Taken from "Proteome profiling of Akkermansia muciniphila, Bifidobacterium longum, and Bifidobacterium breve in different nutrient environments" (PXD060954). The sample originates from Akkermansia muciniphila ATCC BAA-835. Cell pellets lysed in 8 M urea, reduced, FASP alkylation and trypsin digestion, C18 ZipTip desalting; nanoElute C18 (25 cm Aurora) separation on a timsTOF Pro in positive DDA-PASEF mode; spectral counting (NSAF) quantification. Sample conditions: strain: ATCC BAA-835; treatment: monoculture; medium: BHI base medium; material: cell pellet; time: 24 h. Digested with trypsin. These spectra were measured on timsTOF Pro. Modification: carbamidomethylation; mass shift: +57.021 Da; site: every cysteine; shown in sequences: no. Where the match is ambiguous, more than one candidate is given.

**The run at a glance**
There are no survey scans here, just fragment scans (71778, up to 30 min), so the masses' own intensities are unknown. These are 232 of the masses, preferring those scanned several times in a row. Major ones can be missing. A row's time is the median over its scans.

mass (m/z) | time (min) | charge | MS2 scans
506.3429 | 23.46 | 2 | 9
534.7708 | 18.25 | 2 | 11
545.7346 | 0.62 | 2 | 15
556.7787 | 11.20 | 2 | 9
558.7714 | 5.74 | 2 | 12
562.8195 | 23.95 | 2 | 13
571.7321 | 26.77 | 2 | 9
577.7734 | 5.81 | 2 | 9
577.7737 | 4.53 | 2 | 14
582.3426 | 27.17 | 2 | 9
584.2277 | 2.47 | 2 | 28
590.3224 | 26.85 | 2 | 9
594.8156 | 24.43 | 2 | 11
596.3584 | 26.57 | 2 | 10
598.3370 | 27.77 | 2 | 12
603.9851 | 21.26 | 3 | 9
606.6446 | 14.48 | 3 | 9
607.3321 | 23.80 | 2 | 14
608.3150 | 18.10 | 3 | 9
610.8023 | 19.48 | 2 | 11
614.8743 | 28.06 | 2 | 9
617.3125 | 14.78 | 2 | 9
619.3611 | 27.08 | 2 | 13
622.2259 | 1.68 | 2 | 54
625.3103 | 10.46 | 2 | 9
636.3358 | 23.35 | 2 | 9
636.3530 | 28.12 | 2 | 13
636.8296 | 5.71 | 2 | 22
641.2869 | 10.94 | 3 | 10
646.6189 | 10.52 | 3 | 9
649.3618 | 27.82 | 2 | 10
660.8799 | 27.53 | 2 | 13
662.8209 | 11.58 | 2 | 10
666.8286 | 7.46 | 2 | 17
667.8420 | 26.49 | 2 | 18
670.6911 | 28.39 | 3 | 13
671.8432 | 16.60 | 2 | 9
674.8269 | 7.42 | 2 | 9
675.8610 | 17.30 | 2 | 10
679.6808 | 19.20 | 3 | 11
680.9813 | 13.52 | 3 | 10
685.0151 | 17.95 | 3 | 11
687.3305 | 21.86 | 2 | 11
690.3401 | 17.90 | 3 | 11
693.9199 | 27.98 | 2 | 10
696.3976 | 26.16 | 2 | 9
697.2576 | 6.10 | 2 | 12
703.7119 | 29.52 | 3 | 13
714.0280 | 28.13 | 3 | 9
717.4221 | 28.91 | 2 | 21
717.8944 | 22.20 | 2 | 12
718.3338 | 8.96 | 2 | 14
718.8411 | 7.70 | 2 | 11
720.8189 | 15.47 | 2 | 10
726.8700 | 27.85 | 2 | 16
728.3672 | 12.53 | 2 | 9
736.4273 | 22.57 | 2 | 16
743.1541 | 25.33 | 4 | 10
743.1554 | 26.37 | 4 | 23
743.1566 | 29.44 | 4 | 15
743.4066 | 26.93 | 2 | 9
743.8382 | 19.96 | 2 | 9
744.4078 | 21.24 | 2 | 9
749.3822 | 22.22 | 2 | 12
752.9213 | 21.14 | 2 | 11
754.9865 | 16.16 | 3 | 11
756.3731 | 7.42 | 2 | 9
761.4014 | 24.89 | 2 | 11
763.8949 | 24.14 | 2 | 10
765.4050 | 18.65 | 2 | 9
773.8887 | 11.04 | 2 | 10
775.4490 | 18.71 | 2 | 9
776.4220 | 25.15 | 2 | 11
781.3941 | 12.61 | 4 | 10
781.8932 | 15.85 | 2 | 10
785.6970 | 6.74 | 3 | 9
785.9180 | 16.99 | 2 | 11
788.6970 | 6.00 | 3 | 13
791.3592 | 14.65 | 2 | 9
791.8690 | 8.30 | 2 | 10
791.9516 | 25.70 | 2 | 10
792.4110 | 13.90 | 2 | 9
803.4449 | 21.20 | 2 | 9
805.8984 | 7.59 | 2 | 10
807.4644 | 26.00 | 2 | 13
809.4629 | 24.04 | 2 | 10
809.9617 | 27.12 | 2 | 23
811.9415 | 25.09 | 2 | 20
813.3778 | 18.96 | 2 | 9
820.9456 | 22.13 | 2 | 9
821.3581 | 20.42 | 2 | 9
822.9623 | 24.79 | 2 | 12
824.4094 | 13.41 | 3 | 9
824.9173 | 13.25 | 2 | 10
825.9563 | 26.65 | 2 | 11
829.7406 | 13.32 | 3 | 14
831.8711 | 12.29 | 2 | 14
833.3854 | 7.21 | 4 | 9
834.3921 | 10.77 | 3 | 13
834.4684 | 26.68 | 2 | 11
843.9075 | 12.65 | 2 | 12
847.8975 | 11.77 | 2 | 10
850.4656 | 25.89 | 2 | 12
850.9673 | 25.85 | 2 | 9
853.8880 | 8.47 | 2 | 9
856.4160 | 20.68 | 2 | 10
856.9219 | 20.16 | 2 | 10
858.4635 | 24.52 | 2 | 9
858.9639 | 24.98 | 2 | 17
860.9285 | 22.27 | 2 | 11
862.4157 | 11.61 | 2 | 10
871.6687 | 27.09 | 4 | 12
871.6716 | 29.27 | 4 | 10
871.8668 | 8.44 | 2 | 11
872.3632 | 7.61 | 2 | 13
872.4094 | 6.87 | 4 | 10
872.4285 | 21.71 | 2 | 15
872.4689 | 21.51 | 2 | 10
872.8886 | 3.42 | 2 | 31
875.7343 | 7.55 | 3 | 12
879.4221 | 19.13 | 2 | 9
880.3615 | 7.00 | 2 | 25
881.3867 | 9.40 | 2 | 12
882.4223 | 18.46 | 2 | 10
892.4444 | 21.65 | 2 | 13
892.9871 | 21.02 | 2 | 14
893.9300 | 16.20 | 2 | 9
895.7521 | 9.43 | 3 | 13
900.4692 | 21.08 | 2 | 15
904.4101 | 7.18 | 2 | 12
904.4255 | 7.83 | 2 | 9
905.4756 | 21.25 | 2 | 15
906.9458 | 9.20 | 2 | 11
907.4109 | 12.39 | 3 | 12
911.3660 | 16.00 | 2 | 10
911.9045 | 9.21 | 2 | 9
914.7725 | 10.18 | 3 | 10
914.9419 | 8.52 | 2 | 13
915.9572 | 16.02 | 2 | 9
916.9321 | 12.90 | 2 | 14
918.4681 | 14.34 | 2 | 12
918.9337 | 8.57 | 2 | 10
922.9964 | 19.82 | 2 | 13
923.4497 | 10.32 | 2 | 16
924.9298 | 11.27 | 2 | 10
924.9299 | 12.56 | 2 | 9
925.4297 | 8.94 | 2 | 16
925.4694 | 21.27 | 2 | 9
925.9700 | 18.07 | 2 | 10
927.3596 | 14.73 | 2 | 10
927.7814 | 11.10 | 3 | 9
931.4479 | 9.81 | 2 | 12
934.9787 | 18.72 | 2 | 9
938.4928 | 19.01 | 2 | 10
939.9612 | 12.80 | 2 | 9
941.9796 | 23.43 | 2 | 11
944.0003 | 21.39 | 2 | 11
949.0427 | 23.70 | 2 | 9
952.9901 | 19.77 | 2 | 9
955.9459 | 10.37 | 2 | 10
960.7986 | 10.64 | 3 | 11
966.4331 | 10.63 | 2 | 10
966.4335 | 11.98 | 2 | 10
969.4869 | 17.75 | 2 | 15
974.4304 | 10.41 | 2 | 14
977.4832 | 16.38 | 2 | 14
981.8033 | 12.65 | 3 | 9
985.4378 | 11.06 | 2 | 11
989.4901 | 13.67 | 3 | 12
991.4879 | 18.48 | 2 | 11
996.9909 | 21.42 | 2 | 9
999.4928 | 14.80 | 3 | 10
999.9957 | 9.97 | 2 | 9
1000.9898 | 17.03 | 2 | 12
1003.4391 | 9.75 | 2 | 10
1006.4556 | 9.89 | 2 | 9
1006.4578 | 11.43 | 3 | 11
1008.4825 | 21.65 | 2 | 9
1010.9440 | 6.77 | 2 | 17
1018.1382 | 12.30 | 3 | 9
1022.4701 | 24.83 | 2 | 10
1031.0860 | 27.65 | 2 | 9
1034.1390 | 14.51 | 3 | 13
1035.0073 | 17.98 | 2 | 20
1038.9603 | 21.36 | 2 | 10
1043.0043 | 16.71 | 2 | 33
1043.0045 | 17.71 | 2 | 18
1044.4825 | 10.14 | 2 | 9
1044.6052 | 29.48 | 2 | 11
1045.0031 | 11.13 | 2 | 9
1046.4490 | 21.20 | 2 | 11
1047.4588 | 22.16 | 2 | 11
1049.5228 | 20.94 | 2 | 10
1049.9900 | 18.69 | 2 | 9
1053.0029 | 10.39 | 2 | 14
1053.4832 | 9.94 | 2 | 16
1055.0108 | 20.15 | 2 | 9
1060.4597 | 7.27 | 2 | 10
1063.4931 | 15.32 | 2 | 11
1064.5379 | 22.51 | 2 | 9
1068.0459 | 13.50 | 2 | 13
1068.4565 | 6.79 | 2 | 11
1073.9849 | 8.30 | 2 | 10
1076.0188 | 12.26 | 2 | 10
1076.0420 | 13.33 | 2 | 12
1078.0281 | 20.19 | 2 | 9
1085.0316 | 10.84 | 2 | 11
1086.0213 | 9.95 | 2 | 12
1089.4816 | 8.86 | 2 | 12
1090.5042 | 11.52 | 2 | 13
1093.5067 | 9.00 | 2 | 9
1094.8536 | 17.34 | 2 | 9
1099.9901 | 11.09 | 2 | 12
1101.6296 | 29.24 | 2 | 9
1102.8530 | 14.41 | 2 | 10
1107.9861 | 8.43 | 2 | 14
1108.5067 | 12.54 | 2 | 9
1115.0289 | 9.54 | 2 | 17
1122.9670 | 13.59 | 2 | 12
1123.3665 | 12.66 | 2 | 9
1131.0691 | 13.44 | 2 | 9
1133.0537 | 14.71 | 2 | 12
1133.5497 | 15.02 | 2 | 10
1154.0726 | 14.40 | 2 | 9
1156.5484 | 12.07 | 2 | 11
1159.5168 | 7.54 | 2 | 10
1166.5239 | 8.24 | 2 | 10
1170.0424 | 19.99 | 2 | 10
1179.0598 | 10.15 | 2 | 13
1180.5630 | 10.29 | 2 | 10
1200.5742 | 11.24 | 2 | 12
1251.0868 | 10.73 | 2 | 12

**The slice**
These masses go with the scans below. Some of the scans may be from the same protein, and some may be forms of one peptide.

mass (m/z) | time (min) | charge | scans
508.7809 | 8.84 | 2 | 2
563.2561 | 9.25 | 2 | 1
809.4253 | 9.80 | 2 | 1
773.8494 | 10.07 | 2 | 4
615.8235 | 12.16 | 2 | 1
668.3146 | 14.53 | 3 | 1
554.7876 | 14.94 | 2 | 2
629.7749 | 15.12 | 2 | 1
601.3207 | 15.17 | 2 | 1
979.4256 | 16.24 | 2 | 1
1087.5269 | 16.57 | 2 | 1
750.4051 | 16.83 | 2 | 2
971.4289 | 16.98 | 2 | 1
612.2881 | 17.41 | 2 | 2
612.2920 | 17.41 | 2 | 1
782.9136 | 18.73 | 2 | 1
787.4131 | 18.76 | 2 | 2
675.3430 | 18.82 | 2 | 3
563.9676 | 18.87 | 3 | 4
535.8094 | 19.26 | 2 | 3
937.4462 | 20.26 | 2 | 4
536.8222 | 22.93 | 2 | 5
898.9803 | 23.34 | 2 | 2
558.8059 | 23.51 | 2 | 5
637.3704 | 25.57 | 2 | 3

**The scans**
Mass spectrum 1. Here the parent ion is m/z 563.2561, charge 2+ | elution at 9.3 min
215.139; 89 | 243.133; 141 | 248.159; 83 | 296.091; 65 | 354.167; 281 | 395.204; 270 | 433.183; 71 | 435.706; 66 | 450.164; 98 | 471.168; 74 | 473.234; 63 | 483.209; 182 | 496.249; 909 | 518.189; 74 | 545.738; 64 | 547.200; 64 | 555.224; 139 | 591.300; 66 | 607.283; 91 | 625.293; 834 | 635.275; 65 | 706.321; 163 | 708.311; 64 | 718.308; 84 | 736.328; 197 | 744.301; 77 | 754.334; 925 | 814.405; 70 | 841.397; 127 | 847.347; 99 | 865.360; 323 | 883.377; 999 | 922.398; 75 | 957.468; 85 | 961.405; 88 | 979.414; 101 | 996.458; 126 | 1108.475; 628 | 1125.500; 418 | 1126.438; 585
Top hit: ELEEETGYR (very strong)
From: GDP-mannose pyrophosphatase (Amuc_0001, B2UL59)
Ions assigned:
215.139  a2
243.133  b2
354.167  b3-H2O
395.204  y3
433.183  y7-H2O²⁺
483.209  b4-H2O
496.249  y4
607.283  y5-H2O
625.293  y5
736.328  y6-H2O
754.334  y6
865.360  y7-H2O
883.377  y7
996.458  y8
1125.500  precursor
Further peaks fit a co-eluting peptide: FGSEDVEDTK (2+), giving y2 248.159, y5 591.300, y6 706.321, y8 922.398, y9 979.414

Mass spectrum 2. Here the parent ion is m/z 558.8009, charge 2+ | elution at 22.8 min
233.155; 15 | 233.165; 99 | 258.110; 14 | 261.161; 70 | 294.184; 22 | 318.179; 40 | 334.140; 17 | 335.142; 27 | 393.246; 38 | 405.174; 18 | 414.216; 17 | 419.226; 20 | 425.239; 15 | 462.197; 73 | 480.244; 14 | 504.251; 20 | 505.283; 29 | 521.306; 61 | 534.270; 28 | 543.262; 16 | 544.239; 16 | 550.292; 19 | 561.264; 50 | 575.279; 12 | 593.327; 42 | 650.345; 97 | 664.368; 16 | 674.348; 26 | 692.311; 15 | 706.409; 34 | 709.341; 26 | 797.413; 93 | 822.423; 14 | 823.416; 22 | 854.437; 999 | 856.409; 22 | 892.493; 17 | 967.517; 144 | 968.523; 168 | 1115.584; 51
Top hit: no confident match

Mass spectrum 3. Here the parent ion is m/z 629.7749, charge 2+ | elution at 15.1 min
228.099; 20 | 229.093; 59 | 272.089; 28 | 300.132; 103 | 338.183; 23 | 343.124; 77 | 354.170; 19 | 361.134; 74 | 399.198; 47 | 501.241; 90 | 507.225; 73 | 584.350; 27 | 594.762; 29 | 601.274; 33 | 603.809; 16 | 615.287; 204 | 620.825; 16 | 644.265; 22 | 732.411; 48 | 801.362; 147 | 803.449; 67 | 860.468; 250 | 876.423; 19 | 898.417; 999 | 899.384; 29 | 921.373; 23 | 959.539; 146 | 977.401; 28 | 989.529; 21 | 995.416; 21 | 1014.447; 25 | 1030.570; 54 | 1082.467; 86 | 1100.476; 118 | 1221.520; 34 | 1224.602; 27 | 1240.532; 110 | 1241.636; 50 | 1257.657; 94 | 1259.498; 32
Top hit: NVEDQHEMTR (weak)
From: non-specific protein-tyrosine kinase (CXU22_08795, A0A2N8HD54), if the peptide is right
Ions assigned:
801.362  y6
899.384  y7-NH3
Further peaks fit a co-eluting peptide: NNAVGATEEILK (2+), giving b2 229.093, b3 300.132, b4 399.198, y6 732.411, y7 803.449, y8 860.468, y9 959.539

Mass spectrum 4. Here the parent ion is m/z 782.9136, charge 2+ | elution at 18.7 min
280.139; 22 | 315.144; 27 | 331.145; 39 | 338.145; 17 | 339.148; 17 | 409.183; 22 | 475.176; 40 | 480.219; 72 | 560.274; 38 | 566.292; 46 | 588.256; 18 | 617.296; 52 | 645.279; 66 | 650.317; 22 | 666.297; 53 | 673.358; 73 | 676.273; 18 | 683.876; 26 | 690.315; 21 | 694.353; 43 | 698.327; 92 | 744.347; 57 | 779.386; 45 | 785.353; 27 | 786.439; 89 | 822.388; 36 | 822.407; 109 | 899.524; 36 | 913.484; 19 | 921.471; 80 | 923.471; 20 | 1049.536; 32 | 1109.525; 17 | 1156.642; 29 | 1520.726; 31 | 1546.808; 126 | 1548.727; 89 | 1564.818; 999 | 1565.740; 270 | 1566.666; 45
Top hit: EAHAAWLILSSPNR (very strong)
From: Alpha/beta hydrolase (Amuc_0194, B2UM89)
Ions assigned:
338.145  b3
409.183  b4
480.219  b5
560.274  y5
666.297  b6
673.358  y6
779.386  b7
786.439  y7
899.524  y8
1156.642  y10
1564.818  precursor

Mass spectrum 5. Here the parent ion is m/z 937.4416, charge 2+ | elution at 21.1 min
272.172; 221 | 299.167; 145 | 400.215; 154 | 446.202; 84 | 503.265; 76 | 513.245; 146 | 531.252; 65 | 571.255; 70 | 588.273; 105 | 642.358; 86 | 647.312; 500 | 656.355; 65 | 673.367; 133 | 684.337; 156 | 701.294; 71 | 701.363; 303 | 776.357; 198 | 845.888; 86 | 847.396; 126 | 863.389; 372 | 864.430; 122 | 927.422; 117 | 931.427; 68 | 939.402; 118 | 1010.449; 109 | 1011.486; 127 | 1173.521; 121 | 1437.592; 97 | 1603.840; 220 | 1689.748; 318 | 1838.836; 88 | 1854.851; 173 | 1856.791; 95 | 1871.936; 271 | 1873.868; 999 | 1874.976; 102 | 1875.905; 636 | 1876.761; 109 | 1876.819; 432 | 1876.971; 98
Top hit: AINTMGLYFSEPYDPR (very strong)
From: Alpha/beta hydrolase (Amuc_0194, B2UM89)
Ions assigned:
272.172  y2
299.167  b3
400.215  b4
503.265  a5
513.245  b5-H2O
531.252  b5
571.255  b6-NH3
588.273  b6
647.312  y5
673.367  a7
684.337  b7-NH3
701.363  b7
776.357  y6
847.396  b8-NH3
863.389  y7
864.430  b8
1010.449  y8
1011.486  b9
1173.521  y9
1689.748  y14
1873.868  precursor

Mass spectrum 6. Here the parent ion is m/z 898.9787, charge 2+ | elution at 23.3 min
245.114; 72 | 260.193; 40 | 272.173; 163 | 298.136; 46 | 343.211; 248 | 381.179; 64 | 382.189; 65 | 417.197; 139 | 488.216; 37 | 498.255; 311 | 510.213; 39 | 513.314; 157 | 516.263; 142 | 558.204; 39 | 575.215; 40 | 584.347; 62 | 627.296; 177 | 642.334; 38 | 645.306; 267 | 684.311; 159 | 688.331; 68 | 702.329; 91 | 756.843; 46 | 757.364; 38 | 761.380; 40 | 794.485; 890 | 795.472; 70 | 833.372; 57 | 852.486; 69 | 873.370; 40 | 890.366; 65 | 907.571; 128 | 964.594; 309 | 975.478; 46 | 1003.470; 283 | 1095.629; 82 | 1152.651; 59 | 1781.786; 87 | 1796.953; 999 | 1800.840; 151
Top hit: ESVTVEGMGIPLAGLAPR (very strong)
From: Alpha/beta hydrolase (Amuc_0194, B2UM89)
Ions assigned:
272.173  y2
298.136  b3-H2O
343.211  y3
417.197  b4
498.255  b5-H2O
513.314  y5
516.263  b5
584.347  y6
627.296  b6-H2O
645.306  b6
684.311  b7-H2O
702.329  b7
794.485  y8
833.372  b8
907.571  y9
964.594  y10
975.478  a10
1003.470  b10
1095.629  y11
1152.651  y12
1796.953  precursor

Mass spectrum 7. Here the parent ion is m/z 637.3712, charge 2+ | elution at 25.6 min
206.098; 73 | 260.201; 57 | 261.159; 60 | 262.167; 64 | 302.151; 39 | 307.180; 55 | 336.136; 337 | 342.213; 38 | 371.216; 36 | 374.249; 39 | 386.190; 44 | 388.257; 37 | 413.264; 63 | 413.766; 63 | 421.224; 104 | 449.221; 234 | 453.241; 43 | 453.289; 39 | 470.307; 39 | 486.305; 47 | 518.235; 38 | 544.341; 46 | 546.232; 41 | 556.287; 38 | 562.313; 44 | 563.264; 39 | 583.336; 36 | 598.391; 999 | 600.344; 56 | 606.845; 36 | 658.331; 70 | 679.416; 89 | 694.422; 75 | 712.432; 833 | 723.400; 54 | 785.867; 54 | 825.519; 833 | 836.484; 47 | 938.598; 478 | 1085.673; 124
Top hit: GMFLLNPLQLK (very strong)
From: Alpha/beta hydrolase (Amuc_0194, B2UM89)
Ions assigned:
260.201  y2
261.159  internal FL
336.136  b3
388.257  y3
413.264  y7²⁺
413.766  y7²⁺ 13C
421.224  a4
449.221  b4
562.313  b5
598.391  y5
600.344  y10-NH3²⁺
658.331  b6-H2O
712.432  y6
825.519  y7
938.598  y8
1085.673  y9

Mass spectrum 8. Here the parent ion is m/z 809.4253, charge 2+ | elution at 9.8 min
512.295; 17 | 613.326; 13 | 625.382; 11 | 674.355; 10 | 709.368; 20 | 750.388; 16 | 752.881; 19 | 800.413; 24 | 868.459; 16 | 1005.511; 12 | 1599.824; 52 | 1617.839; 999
Top hit: ISAGGGVAHENITVHR (strong)
From: GDP-mannose pyrophosphatase (Amuc_0001, B2UL59)
Ions assigned:
512.295  y4
613.326  b8
625.382  y5
709.368  y14²⁺
750.388  b9
752.881  y15²⁺
800.413  precursor-H2O²⁺
868.459  y7
1005.511  y8
1617.839  precursor

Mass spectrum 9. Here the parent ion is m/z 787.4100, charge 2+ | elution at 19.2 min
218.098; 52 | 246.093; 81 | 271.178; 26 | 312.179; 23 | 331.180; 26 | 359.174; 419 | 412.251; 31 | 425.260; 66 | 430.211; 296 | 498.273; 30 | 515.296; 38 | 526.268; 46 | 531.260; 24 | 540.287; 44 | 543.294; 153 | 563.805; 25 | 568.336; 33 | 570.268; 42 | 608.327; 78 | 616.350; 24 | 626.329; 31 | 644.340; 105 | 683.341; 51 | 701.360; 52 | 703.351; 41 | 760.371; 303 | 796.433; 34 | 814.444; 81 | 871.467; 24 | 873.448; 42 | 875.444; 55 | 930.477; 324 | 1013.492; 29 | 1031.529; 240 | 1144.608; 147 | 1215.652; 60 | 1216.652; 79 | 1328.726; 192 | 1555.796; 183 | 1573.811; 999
Top hit: NMIALTGIGYDIHR (very strong)
From: 2-C-methyl-D-erythritol 2,4-cyclodiphosphate synthase (ispF, B2URI3)
Ions assigned:
218.098  a2
246.093  b2
312.179  y2
331.180  a3
359.174  b3
425.260  y3
430.211  b4
515.296  a5
526.268  b5-NH3
540.287  y4
543.294  b5
563.805  y10-H2O²⁺
608.327  y11²⁺
616.350  a6
626.329  b6-H2O
644.340  b6
701.360  b7
703.351  y5
760.371  y6
796.433  b8-H2O
814.444  b8
871.467  b9
873.448  y7
930.477  y8
1031.529  y9
1144.608  y10
1215.652  y11
1216.652  y11 13C
1328.726  y12
1573.811  precursor

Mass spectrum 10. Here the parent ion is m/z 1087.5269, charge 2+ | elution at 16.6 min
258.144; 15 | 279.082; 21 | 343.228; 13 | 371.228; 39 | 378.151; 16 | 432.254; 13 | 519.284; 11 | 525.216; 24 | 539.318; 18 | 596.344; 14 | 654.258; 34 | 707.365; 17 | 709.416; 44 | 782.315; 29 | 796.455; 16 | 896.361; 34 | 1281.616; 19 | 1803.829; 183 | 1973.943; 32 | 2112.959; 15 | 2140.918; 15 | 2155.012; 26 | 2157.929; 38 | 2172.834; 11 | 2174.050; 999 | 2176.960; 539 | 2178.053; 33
Top hit: TVGLPAGISGDEGEESTLQSAR (strong)
From: GDP-mannose pyrophosphatase (Amuc_0001, B2UL59)
Ions assigned:
258.144  b3
371.228  b4
539.318  b6
596.344  b7
709.416  b8
796.455  b9
1803.829  y18
1973.943  y20
2174.050  precursor

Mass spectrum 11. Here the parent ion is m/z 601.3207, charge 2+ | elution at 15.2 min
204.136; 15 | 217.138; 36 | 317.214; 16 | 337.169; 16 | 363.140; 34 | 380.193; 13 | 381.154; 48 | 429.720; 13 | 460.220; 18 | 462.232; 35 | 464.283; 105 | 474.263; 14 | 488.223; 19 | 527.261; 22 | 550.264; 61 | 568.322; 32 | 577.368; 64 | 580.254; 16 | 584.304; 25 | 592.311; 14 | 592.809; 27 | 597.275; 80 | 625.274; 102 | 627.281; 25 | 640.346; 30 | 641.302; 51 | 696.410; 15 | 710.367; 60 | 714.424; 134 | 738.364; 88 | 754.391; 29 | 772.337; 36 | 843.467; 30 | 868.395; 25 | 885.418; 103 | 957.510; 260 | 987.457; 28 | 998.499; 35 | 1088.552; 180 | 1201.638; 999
Top hit: LMNEHIFIGK (very strong)
From: Alpha/beta hydrolase (Amuc_0194, B2UM89)
Ions assigned:
204.136  y2
217.138  a2
317.214  y3
380.193  internal EHI
460.220  a4
464.283  y4
488.223  b4
527.261  internal EHIF
577.368  y5
592.311  precursor-H2O²⁺
592.809  precursor-NH3²⁺
597.275  a5
625.274  b5
710.367  a6
714.424  y6
738.364  b6
843.467  y7
868.395  b7-NH3
885.418  b7
957.510  y8
998.499  b8
1088.552  y9
1201.638  precursor

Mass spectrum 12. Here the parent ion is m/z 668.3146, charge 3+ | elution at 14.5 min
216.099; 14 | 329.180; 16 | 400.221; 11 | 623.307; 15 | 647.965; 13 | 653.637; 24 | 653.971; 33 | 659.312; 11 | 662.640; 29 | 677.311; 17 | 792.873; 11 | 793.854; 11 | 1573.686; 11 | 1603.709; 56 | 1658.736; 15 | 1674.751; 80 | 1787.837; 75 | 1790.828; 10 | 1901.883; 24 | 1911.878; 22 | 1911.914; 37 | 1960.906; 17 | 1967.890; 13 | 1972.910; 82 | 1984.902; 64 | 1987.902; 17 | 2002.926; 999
Top hit: not identified

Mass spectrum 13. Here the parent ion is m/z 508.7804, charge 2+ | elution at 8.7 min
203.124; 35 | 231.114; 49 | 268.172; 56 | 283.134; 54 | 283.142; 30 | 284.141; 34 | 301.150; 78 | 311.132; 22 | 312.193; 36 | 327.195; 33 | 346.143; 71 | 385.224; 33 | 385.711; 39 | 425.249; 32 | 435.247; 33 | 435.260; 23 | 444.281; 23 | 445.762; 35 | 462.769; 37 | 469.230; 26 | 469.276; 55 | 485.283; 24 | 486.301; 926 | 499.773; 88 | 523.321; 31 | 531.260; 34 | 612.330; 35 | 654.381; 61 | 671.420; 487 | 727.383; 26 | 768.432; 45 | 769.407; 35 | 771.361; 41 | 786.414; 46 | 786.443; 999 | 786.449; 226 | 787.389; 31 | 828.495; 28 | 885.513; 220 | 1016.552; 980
Top hit: MVDGKPTLR (very strong)
From: Alpha/beta hydrolase (Amuc_0194, B2UM89)
Ions assigned:
203.124  a2
231.114  b2
301.150  internal DGK
312.193  internal PTL
346.143  b3
469.276  y4-NH3
486.301  y4
499.773  precursor-H2O²⁺
531.260  b5
654.381  y6-NH3
671.420  y6
768.432  y7-H2O
769.407  y7-NH3
786.449  y7
885.513  y8
1016.552  precursor

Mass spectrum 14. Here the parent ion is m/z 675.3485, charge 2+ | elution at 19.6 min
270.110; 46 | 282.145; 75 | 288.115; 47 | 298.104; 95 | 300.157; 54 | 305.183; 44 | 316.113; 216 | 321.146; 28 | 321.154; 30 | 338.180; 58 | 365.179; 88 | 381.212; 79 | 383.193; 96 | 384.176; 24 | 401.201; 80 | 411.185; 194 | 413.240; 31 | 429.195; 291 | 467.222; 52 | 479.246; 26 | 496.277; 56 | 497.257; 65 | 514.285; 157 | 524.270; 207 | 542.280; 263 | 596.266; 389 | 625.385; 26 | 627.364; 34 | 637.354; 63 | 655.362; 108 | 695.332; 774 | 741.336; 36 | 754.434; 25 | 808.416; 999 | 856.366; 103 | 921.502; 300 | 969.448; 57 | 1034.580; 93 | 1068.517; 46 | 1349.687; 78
Top hit: EGELLLVEEYR (very strong)
From: GDP-mannose pyrophosphatase (Amuc_0001, B2UL59)
Ions assigned:
288.115  a3
298.104  b3-H2O
316.113  b3
321.154  y2-NH3
338.180  y2
401.201  a4
411.185  b4-H2O
413.240  internal GELL
429.195  b4
467.222  y3
514.285  a5
524.270  b5-H2O
542.280  b5
596.266  y4
627.364  a6
637.354  b6-H2O
655.362  b6
695.332  y5
754.434  b7
808.416  y6
921.502  y7
1034.580  y8
1349.687  precursor

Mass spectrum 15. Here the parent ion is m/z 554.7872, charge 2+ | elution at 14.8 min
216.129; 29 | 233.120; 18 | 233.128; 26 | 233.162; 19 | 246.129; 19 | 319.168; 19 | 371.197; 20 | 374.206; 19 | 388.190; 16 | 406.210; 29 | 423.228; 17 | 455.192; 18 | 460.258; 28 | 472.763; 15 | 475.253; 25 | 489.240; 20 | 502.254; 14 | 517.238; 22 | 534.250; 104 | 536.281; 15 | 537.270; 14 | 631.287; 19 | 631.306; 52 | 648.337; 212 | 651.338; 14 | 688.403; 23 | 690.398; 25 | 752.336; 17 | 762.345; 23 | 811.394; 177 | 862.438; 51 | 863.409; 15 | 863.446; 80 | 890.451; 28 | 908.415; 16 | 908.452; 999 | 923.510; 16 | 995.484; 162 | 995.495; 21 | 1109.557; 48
Top hit: ISPYLEQMK (very strong)
From: 2-C-methyl-D-erythritol 2,4-cyclodiphosphate synthase (ispF, B2URI3)
Ions assigned:
374.206  internal PYL
406.210  y3
489.240  y8-H2O²⁺
517.238  y4-H2O
534.250  internal YLEQ
631.306  y5-NH3
648.337  y5
762.345  internal PYLEQM
811.394  y6
908.452  y7
995.484  y8

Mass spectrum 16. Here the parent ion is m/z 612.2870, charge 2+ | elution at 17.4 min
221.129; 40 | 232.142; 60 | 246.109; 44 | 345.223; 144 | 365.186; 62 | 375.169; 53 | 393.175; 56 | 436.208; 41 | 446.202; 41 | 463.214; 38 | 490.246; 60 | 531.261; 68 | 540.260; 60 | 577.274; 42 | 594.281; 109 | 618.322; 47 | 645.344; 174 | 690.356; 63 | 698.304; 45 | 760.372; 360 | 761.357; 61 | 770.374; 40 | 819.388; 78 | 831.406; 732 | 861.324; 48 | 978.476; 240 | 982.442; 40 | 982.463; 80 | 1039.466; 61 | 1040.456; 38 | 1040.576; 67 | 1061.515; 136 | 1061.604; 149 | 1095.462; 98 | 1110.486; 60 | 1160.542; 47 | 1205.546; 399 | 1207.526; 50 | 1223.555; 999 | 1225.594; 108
Top hit: GSTFADNWIGR (strong)
From: Alpha/beta hydrolase (Amuc_0194, B2UM89)
Ions assigned:
232.142  y2
246.109  b3
345.223  y3
375.169  b4-H2O
393.175  b4
446.202  b5-H2O
531.261  y9-H2O²⁺
540.260  y9²⁺
645.344  y5
760.372  y6
831.406  y7
978.476  y8
1061.515  y9-H2O

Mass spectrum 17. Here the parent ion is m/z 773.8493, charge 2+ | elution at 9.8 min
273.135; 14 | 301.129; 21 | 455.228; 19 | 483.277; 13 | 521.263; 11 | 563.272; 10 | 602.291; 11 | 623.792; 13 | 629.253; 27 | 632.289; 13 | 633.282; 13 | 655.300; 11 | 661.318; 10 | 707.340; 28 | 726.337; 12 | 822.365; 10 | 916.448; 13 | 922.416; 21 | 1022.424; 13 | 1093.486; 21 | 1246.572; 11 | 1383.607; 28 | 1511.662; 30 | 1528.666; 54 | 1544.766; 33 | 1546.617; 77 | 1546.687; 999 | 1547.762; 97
Top hit: YHSSHLDWSASEK (strong)
From: Alpha/beta hydrolase (Amuc_0194, B2UM89)
Ions assigned:
273.135  a2
301.129  b2
521.263  y5
623.792  y11²⁺
707.340  y6
822.365  y7
1246.572  y11
1546.687  precursor

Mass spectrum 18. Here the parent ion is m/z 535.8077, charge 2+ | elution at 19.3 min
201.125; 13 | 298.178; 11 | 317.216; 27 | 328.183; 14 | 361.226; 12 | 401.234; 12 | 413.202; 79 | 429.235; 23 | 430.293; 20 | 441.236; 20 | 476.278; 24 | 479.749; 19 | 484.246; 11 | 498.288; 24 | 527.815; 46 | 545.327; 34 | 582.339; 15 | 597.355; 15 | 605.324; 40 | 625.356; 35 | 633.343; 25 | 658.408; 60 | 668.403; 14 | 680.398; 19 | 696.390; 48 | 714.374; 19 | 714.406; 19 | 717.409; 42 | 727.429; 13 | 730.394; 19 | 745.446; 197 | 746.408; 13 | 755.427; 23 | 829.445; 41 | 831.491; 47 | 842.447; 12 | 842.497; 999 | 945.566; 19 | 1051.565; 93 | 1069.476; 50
Top hit: DIPSLDIVAK (very strong)
From: 2-C-methyl-D-erythritol 2,4-cyclodiphosphate synthase (ispF, B2URI3)
Ions assigned:
201.125  a2
298.178  a3
317.216  y3
328.183  internal DIV
413.202  b4
429.235  internal SLDI
545.327  y5
625.356  internal PSLDIV
658.408  y6
727.429  y7-H2O
745.446  y7
842.497  y8

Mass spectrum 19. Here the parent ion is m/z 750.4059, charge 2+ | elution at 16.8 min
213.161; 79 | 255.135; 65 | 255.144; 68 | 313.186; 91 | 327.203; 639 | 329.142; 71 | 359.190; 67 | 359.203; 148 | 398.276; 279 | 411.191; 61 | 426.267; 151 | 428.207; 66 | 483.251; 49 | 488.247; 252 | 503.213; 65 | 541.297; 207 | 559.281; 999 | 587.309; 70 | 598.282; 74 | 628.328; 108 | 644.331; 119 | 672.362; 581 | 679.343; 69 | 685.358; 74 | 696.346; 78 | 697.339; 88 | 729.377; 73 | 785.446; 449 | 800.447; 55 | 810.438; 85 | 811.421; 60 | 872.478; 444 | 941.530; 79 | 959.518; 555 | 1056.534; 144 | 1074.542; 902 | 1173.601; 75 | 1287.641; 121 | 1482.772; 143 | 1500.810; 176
Top hit: IVNVDSSLIAESPR (very strong)
From: 2-C-methyl-D-erythritol 2,4-cyclodiphosphate synthase (ispF, B2URI3)
Ions assigned:
213.161  b2
255.144  y2-NH3
313.186  internal VNV
327.203  b3
359.203  y3
398.276  a4
426.267  b4
488.247  y4
541.297  b5
559.281  y5
587.309  y11²⁺
628.328  b6
644.331  y12²⁺
672.362  y6
685.358  y13-NH3²⁺
697.339  b7-H2O
785.446  y7
810.438  b8-H2O
811.421  b8-NH3
872.478  y8
941.530  b9
959.518  y9
1056.534  y10-H2O
1074.542  y10
1173.601  y11
1287.641  y12

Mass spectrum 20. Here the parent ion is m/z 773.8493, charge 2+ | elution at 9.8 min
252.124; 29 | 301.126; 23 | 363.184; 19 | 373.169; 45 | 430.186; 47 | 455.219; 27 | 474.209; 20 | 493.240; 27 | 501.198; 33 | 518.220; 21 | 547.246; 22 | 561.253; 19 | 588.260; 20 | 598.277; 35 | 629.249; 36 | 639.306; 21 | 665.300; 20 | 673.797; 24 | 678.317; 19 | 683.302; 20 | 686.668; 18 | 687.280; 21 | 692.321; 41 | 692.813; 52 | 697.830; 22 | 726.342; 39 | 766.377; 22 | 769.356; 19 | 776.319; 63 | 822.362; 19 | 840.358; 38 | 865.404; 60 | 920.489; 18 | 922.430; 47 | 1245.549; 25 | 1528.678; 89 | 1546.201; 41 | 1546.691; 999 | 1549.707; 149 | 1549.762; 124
Top hit: YHSSHLDWSASEK (strong)
From: Alpha/beta hydrolase (Amuc_0194, B2UM89)
Ions assigned:
301.126  b2
363.184  y3
683.302  y12-H2O²⁺
692.321  y12²⁺
822.362  y7
840.358  b7
1546.691  precursor

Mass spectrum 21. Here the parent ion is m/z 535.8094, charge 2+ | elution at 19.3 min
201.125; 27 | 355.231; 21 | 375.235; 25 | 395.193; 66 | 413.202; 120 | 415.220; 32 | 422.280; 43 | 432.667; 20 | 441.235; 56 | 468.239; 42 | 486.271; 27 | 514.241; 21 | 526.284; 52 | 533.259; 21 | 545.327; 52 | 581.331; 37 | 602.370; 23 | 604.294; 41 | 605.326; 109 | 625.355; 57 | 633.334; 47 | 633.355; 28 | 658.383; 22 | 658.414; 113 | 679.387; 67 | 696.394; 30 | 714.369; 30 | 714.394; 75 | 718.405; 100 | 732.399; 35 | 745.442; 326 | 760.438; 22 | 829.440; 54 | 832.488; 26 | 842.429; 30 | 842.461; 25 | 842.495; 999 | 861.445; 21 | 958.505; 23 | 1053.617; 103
The same precursor as scan 18 and at about the same time. Shared peaks include scan 18's b4, y5, y6, y7 and y8.
Top hit: DIPSLDIVAK (strong)
From: 2-C-methyl-D-erythritol 2,4-cyclodiphosphate synthase (ispF, B2URI3)
Ions assigned:
201.125  a2
395.193  b4-H2O
413.202  b4
526.284  b5
545.327  y5
625.355  internal PSLDIV
658.414  y6
745.442  y7
842.495  y8

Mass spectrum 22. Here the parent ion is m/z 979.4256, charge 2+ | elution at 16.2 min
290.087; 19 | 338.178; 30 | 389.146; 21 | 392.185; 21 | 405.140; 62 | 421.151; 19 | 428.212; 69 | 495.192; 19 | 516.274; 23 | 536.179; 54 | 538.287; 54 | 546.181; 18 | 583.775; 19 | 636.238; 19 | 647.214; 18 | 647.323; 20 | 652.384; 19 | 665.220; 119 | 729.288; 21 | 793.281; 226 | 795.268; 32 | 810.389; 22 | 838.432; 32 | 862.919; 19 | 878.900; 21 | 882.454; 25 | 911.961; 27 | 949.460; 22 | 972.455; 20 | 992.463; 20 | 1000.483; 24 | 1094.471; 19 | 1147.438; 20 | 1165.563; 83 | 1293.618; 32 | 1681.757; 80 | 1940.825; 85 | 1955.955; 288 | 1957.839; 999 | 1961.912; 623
Top hit: M[Oxidation]EQMEQPGEACLSLYR (strong)
From: GDP-mannose pyrophosphatase (Amuc_0001, B2UL59)
Ions assigned:
338.178  y2
389.146  internal EQM
405.140  b3
536.179  b4
538.287  y4
647.214  b5-H2O
647.323  y11²⁺
665.220  b5
729.288  b6-CH4SO
793.281  b6
882.454  y7
1147.438  b10
1165.563  y10
1293.618  y11
1681.757  y14
1957.839  precursor

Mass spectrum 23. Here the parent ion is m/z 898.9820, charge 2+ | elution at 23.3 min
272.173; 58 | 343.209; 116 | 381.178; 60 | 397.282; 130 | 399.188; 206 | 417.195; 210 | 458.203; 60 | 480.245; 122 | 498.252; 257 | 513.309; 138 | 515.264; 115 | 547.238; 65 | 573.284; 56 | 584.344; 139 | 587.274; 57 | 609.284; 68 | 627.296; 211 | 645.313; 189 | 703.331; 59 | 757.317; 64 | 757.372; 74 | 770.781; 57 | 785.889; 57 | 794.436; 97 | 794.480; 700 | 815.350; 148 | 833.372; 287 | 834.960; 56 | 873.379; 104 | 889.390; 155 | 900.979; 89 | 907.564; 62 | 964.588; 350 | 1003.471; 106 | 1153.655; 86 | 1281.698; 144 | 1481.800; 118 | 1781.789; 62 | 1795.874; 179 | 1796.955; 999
The same precursor as scan 6 and at about the same time. Recurring here: scan 6's b10, y2, y3, y5, y6, y8, y9 and y10.
Top hit: ESVTVEGMGIPLAGLAPR (very strong)
From: Alpha/beta hydrolase (Amuc_0194, B2UM89)
Ions assigned:
272.173  y2
343.209  y3
399.188  b4-H2O
417.195  b4
498.252  b5-H2O
513.309  y5
584.344  y6
627.296  b6-H2O
645.313  b6
794.480  y8
815.350  b8-H2O
833.372  b8
907.564  y9
964.588  y10
1003.471  b10
1281.698  y13
1481.800  y15
1796.955  precursor

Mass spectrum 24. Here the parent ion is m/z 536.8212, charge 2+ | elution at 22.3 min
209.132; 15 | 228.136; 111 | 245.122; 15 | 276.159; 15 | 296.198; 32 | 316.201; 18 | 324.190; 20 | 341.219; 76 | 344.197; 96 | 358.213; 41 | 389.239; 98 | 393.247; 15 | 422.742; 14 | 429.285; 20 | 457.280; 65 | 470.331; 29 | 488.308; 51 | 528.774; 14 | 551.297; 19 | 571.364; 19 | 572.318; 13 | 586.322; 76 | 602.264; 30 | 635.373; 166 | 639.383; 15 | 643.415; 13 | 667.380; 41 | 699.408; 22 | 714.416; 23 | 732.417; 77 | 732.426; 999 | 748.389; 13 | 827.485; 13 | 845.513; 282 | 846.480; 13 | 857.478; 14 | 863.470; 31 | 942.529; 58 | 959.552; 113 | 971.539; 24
Top hit: LNLPFVIEK (very strong)
From: Alpha/beta hydrolase (Amuc_0194, B2UM89)
Ions assigned:
228.136  b2
276.159  y2
324.190  b3-NH3
341.219  b3
344.197  internal PFV
358.213  internal LPF
389.239  y3
457.280  internal LPFV
488.308  y4
586.322  internal PFVIE
635.373  y5
667.380  b6-NH3
714.416  y6-H2O
732.426  y6
845.513  y7
942.529  y8-NH3
959.552  y8

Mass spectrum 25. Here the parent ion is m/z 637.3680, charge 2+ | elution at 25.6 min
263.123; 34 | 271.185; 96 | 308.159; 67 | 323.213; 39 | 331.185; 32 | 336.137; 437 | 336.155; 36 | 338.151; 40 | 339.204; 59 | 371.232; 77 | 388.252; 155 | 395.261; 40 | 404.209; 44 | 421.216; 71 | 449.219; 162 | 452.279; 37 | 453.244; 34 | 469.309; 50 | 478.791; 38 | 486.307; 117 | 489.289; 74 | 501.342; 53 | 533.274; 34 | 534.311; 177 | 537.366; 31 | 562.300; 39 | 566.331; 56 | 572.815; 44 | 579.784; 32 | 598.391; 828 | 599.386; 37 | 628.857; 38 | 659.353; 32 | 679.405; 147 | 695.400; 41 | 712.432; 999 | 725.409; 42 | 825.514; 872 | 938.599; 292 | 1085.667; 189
The same precursor as scan 7 and at about the same time. Recurring here: that scan's b4, b5, y3, y5, y6, y7, y8 and y9.
Top hit: GMFLLNPLQLK (very strong)
From: Alpha/beta hydrolase (Amuc_0194, B2UM89)
Ions assigned:
336.137  b3
339.204  internal PLQ
371.232  y3-NH3
388.252  y3
449.219  b4
453.244  internal NPLQ
501.342  y4
534.311  a5
562.300  b5
598.391  y5
628.857  precursor-NH3²⁺
695.400  y6-NH3
712.432  y6
825.514  y7
938.599  y8
1085.667  y9

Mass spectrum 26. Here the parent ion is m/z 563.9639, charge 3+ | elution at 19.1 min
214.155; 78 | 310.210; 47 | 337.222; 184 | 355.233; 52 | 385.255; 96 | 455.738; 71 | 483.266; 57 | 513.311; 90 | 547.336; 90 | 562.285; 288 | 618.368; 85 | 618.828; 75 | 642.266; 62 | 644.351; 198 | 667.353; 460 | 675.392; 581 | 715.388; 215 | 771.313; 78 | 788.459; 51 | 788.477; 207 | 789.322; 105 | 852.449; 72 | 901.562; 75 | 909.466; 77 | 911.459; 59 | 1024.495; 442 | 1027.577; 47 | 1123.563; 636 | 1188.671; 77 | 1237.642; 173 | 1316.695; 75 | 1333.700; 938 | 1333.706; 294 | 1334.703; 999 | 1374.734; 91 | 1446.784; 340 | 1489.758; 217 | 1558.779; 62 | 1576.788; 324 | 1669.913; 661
Top hit: LSDADGTELLGAFRPK (very strong)
From: Alpha/beta hydrolase (Amuc_0194, B2UM89)
Ions assigned:
547.336  y4
618.368  y5
642.266  b7-H2O
675.392  y6
771.313  b8-H2O
788.477  y7
789.322  b8
901.562  y8
1188.671  y11
1374.734  y13
1489.758  y14
1558.779  y15-H2O
1576.788  y15
Further peaks fit a co-eluting peptide: QILPIVNGHAMQPLR (3+), giving b3 355.233, y3 385.255, y4 513.311, y5 644.351, y6 715.388, y7 852.449, y8 909.466

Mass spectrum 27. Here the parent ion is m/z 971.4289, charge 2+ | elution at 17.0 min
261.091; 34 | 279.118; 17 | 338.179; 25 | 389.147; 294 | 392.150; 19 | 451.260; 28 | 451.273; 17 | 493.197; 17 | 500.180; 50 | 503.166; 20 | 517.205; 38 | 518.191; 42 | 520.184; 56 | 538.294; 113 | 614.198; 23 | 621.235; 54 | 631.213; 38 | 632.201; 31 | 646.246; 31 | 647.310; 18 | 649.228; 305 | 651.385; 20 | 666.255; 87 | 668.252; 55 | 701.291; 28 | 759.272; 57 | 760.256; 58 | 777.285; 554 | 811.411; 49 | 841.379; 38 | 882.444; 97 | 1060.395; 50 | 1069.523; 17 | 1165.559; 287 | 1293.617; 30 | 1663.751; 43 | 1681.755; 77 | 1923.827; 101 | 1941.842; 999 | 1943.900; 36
Compared with scan 22, the neutral mass is about 15.99 Da lighter. The peaks in common include that scan's y2, y4, y7, y10, y11, y11²⁺ and y14. Moved by the same mass: scan 22's b3 to 389.147, b4 to 520.184, b5 to 649.228, b6 to 777.285.
Top hit: MEQMEQPGEACLSLYR (very strong)
From: GDP-mannose pyrophosphatase (Amuc_0001, B2UL59)
Ions assigned:
261.091  b2
338.179  y2
389.147  b3
451.260  y3
503.166  b4-NH3
517.205  internal QMEQ
518.191  internal EQME
520.184  b4
538.294  y4
621.235  a5
631.213  b5-H2O
632.201  b5-NH3
647.310  y11²⁺
649.228  b5
651.385  y5
759.272  b6-H2O
760.256  b6-NH3
777.285  b6
811.411  y6
841.379  y14²⁺
882.444  y7
1060.395  b9
1165.559  y10
1293.617  y11
1663.751  y14-H2O
1681.755  y14
1941.842  precursor

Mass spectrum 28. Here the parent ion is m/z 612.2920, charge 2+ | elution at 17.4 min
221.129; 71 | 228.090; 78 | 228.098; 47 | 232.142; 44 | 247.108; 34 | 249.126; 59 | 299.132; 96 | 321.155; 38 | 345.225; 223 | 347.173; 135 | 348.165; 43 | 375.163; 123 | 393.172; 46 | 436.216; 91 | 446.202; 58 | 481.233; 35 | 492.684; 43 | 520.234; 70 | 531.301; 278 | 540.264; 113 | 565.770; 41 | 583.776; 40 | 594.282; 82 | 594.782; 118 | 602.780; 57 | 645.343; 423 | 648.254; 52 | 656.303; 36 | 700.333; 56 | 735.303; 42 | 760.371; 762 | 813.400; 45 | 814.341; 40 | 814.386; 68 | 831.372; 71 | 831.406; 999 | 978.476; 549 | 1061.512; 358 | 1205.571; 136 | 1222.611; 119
The same precursor as scan 16 and at about the same time. Shared peaks include scan 16's b4, y2, y3, y5, y6, y7, y8 and y9²⁺.
Top hit: GSTFADNWIGR (very strong)
From: Alpha/beta hydrolase (Amuc_0194, B2UM89)
Ions assigned:
228.098  b3-H2O
232.142  y2
345.225  y3
375.163  b4-H2O
393.172  b4
446.202  b5-H2O
531.301  y4
540.264  y9²⁺
583.776  y10²⁺
645.343  y5
760.371  y6
813.400  y7-H2O
814.386  y7-NH3
831.406  y7
978.476  y8
1061.512  y9-H2O

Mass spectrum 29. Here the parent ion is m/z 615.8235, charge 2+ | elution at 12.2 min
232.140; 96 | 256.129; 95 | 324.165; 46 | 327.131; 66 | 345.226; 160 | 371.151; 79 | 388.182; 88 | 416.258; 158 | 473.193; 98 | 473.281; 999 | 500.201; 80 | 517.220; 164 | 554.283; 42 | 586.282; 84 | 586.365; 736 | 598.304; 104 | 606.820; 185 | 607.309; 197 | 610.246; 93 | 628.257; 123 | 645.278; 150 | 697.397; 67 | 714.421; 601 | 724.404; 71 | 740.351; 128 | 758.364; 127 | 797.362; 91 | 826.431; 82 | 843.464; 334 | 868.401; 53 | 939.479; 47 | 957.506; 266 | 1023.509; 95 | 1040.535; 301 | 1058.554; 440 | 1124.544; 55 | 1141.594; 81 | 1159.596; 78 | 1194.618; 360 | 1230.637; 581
Top hit: ATTNEQLGALGR (very strong)
From: 2-C-methyl-D-erythritol 2,4-cyclodiphosphate synthase (ispF, B2URI3)
Ions assigned:
232.140  y2
256.129  b3-H2O
345.226  y3
371.151  b4-NH3
388.182  b4
416.258  y4
473.193  internal TNEQ
473.281  y5
500.201  b5-NH3
517.220  b5
586.365  y6
606.820  precursor-H2O²⁺
607.309  precursor-NH3²⁺
628.257  b6-NH3
645.278  b6
697.397  y7-NH3
714.421  y7
740.351  b7-H2O
758.364  b7
826.431  y8-NH3
843.464  y8
868.401  b9-H2O
957.506  y9
1040.535  y10-H2O
1058.554  y10
1141.594  y11-H2O
1159.596  y11
1230.637  precursor

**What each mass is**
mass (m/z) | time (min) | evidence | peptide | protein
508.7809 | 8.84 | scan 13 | MVDGKPTLR | Alpha/beta hydrolase (B2UM89)
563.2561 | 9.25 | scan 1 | ELEEETGYR | GDP-mannose pyrophosphatase (B2UL59)
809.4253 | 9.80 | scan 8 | ISAGGGVAHENITVHR | GDP-mannose pyrophosphatase (B2UL59)
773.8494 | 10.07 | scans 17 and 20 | YHSSHLDWSASEK | Alpha/beta hydrolase (B2UM89)
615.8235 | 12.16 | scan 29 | ATTNEQLGALGR | ispF
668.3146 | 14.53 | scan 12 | unlabelled | -
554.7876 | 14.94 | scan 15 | ISPYLEQMK | ispF
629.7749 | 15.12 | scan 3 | NVEDQHEMTR (uncertain) | non-specific protein-tyrosine kinase (A0A2N8HD54), if the peptide is right
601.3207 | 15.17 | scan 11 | LMNEHIFIGK | Alpha/beta hydrolase (B2UM89)
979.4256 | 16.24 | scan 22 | M[Oxidation]EQMEQPGEACLSLYR | GDP-mannose pyrophosphatase (B2UL59)
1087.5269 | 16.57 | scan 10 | TVGLPAGISGDEGEESTLQSAR | GDP-mannose pyrophosphatase (B2UL59)
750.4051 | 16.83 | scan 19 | IVNVDSSLIAESPR | ispF
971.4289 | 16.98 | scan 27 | MEQMEQPGEACLSLYR | GDP-mannose pyrophosphatase (B2UL59)
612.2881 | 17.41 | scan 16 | GSTFADNWIGR | Alpha/beta hydrolase (B2UM89)
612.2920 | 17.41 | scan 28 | GSTFADNWIGR | Alpha/beta hydrolase (B2UM89)
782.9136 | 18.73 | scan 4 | EAHAAWLILSSPNR | Alpha/beta hydrolase (B2UM89)
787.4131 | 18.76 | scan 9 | NMIALTGIGYDIHR | ispF
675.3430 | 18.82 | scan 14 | EGELLLVEEYR | GDP-mannose pyrophosphatase (B2UL59)
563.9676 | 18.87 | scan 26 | LSDADGTELLGAFRPK | Alpha/beta hydrolase (B2UM89)
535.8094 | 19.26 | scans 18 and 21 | DIPSLDIVAK | ispF
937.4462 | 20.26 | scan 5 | AINTMGLYFSEPYDPR | Alpha/beta hydrolase (B2UM89)
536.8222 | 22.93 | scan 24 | LNLPFVIEK | Alpha/beta hydrolase (B2UM89)
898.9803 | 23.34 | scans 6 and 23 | ESVTVEGMGIPLAGLAPR | Alpha/beta hydrolase (B2UM89)
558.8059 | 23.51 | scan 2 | unlabelled | -
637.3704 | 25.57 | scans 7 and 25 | GMFLLNPLQLK | Alpha/beta hydrolase (B2UM89)

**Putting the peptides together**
- Scans 1, 8, 10, 14, 22 and 27: 5 peptides of GDP-mannose pyrophosphatase (Amuc_0001, B2UL59). These scans cover residues 1-16, 48-58, 65-86, 88-96 and 128-143 of its 186 residues.
- Scans 4, 5, 6, 7, 11, 13, 16, 17, 20, 23, 24, 25, 26 and 28: 10 peptides of Alpha/beta hydrolase (Amuc_0194, B2UM89). These scans cover residues 40-53, 90-98, 127-144, 172-180, 185-194, 215-230, 232-247, 408-418, 443-453 and 505-517 of its 577 residues.
- Scans 9, 15, 18, 19, 21 and 29: 5 peptides of 2-C-methyl-D-erythritol 2,4-cyclodiphosphate synthase (ispF, B2URI3). These scans cover residues 3-16, 76-85, 97-119 and 137-148 of its 169 residues.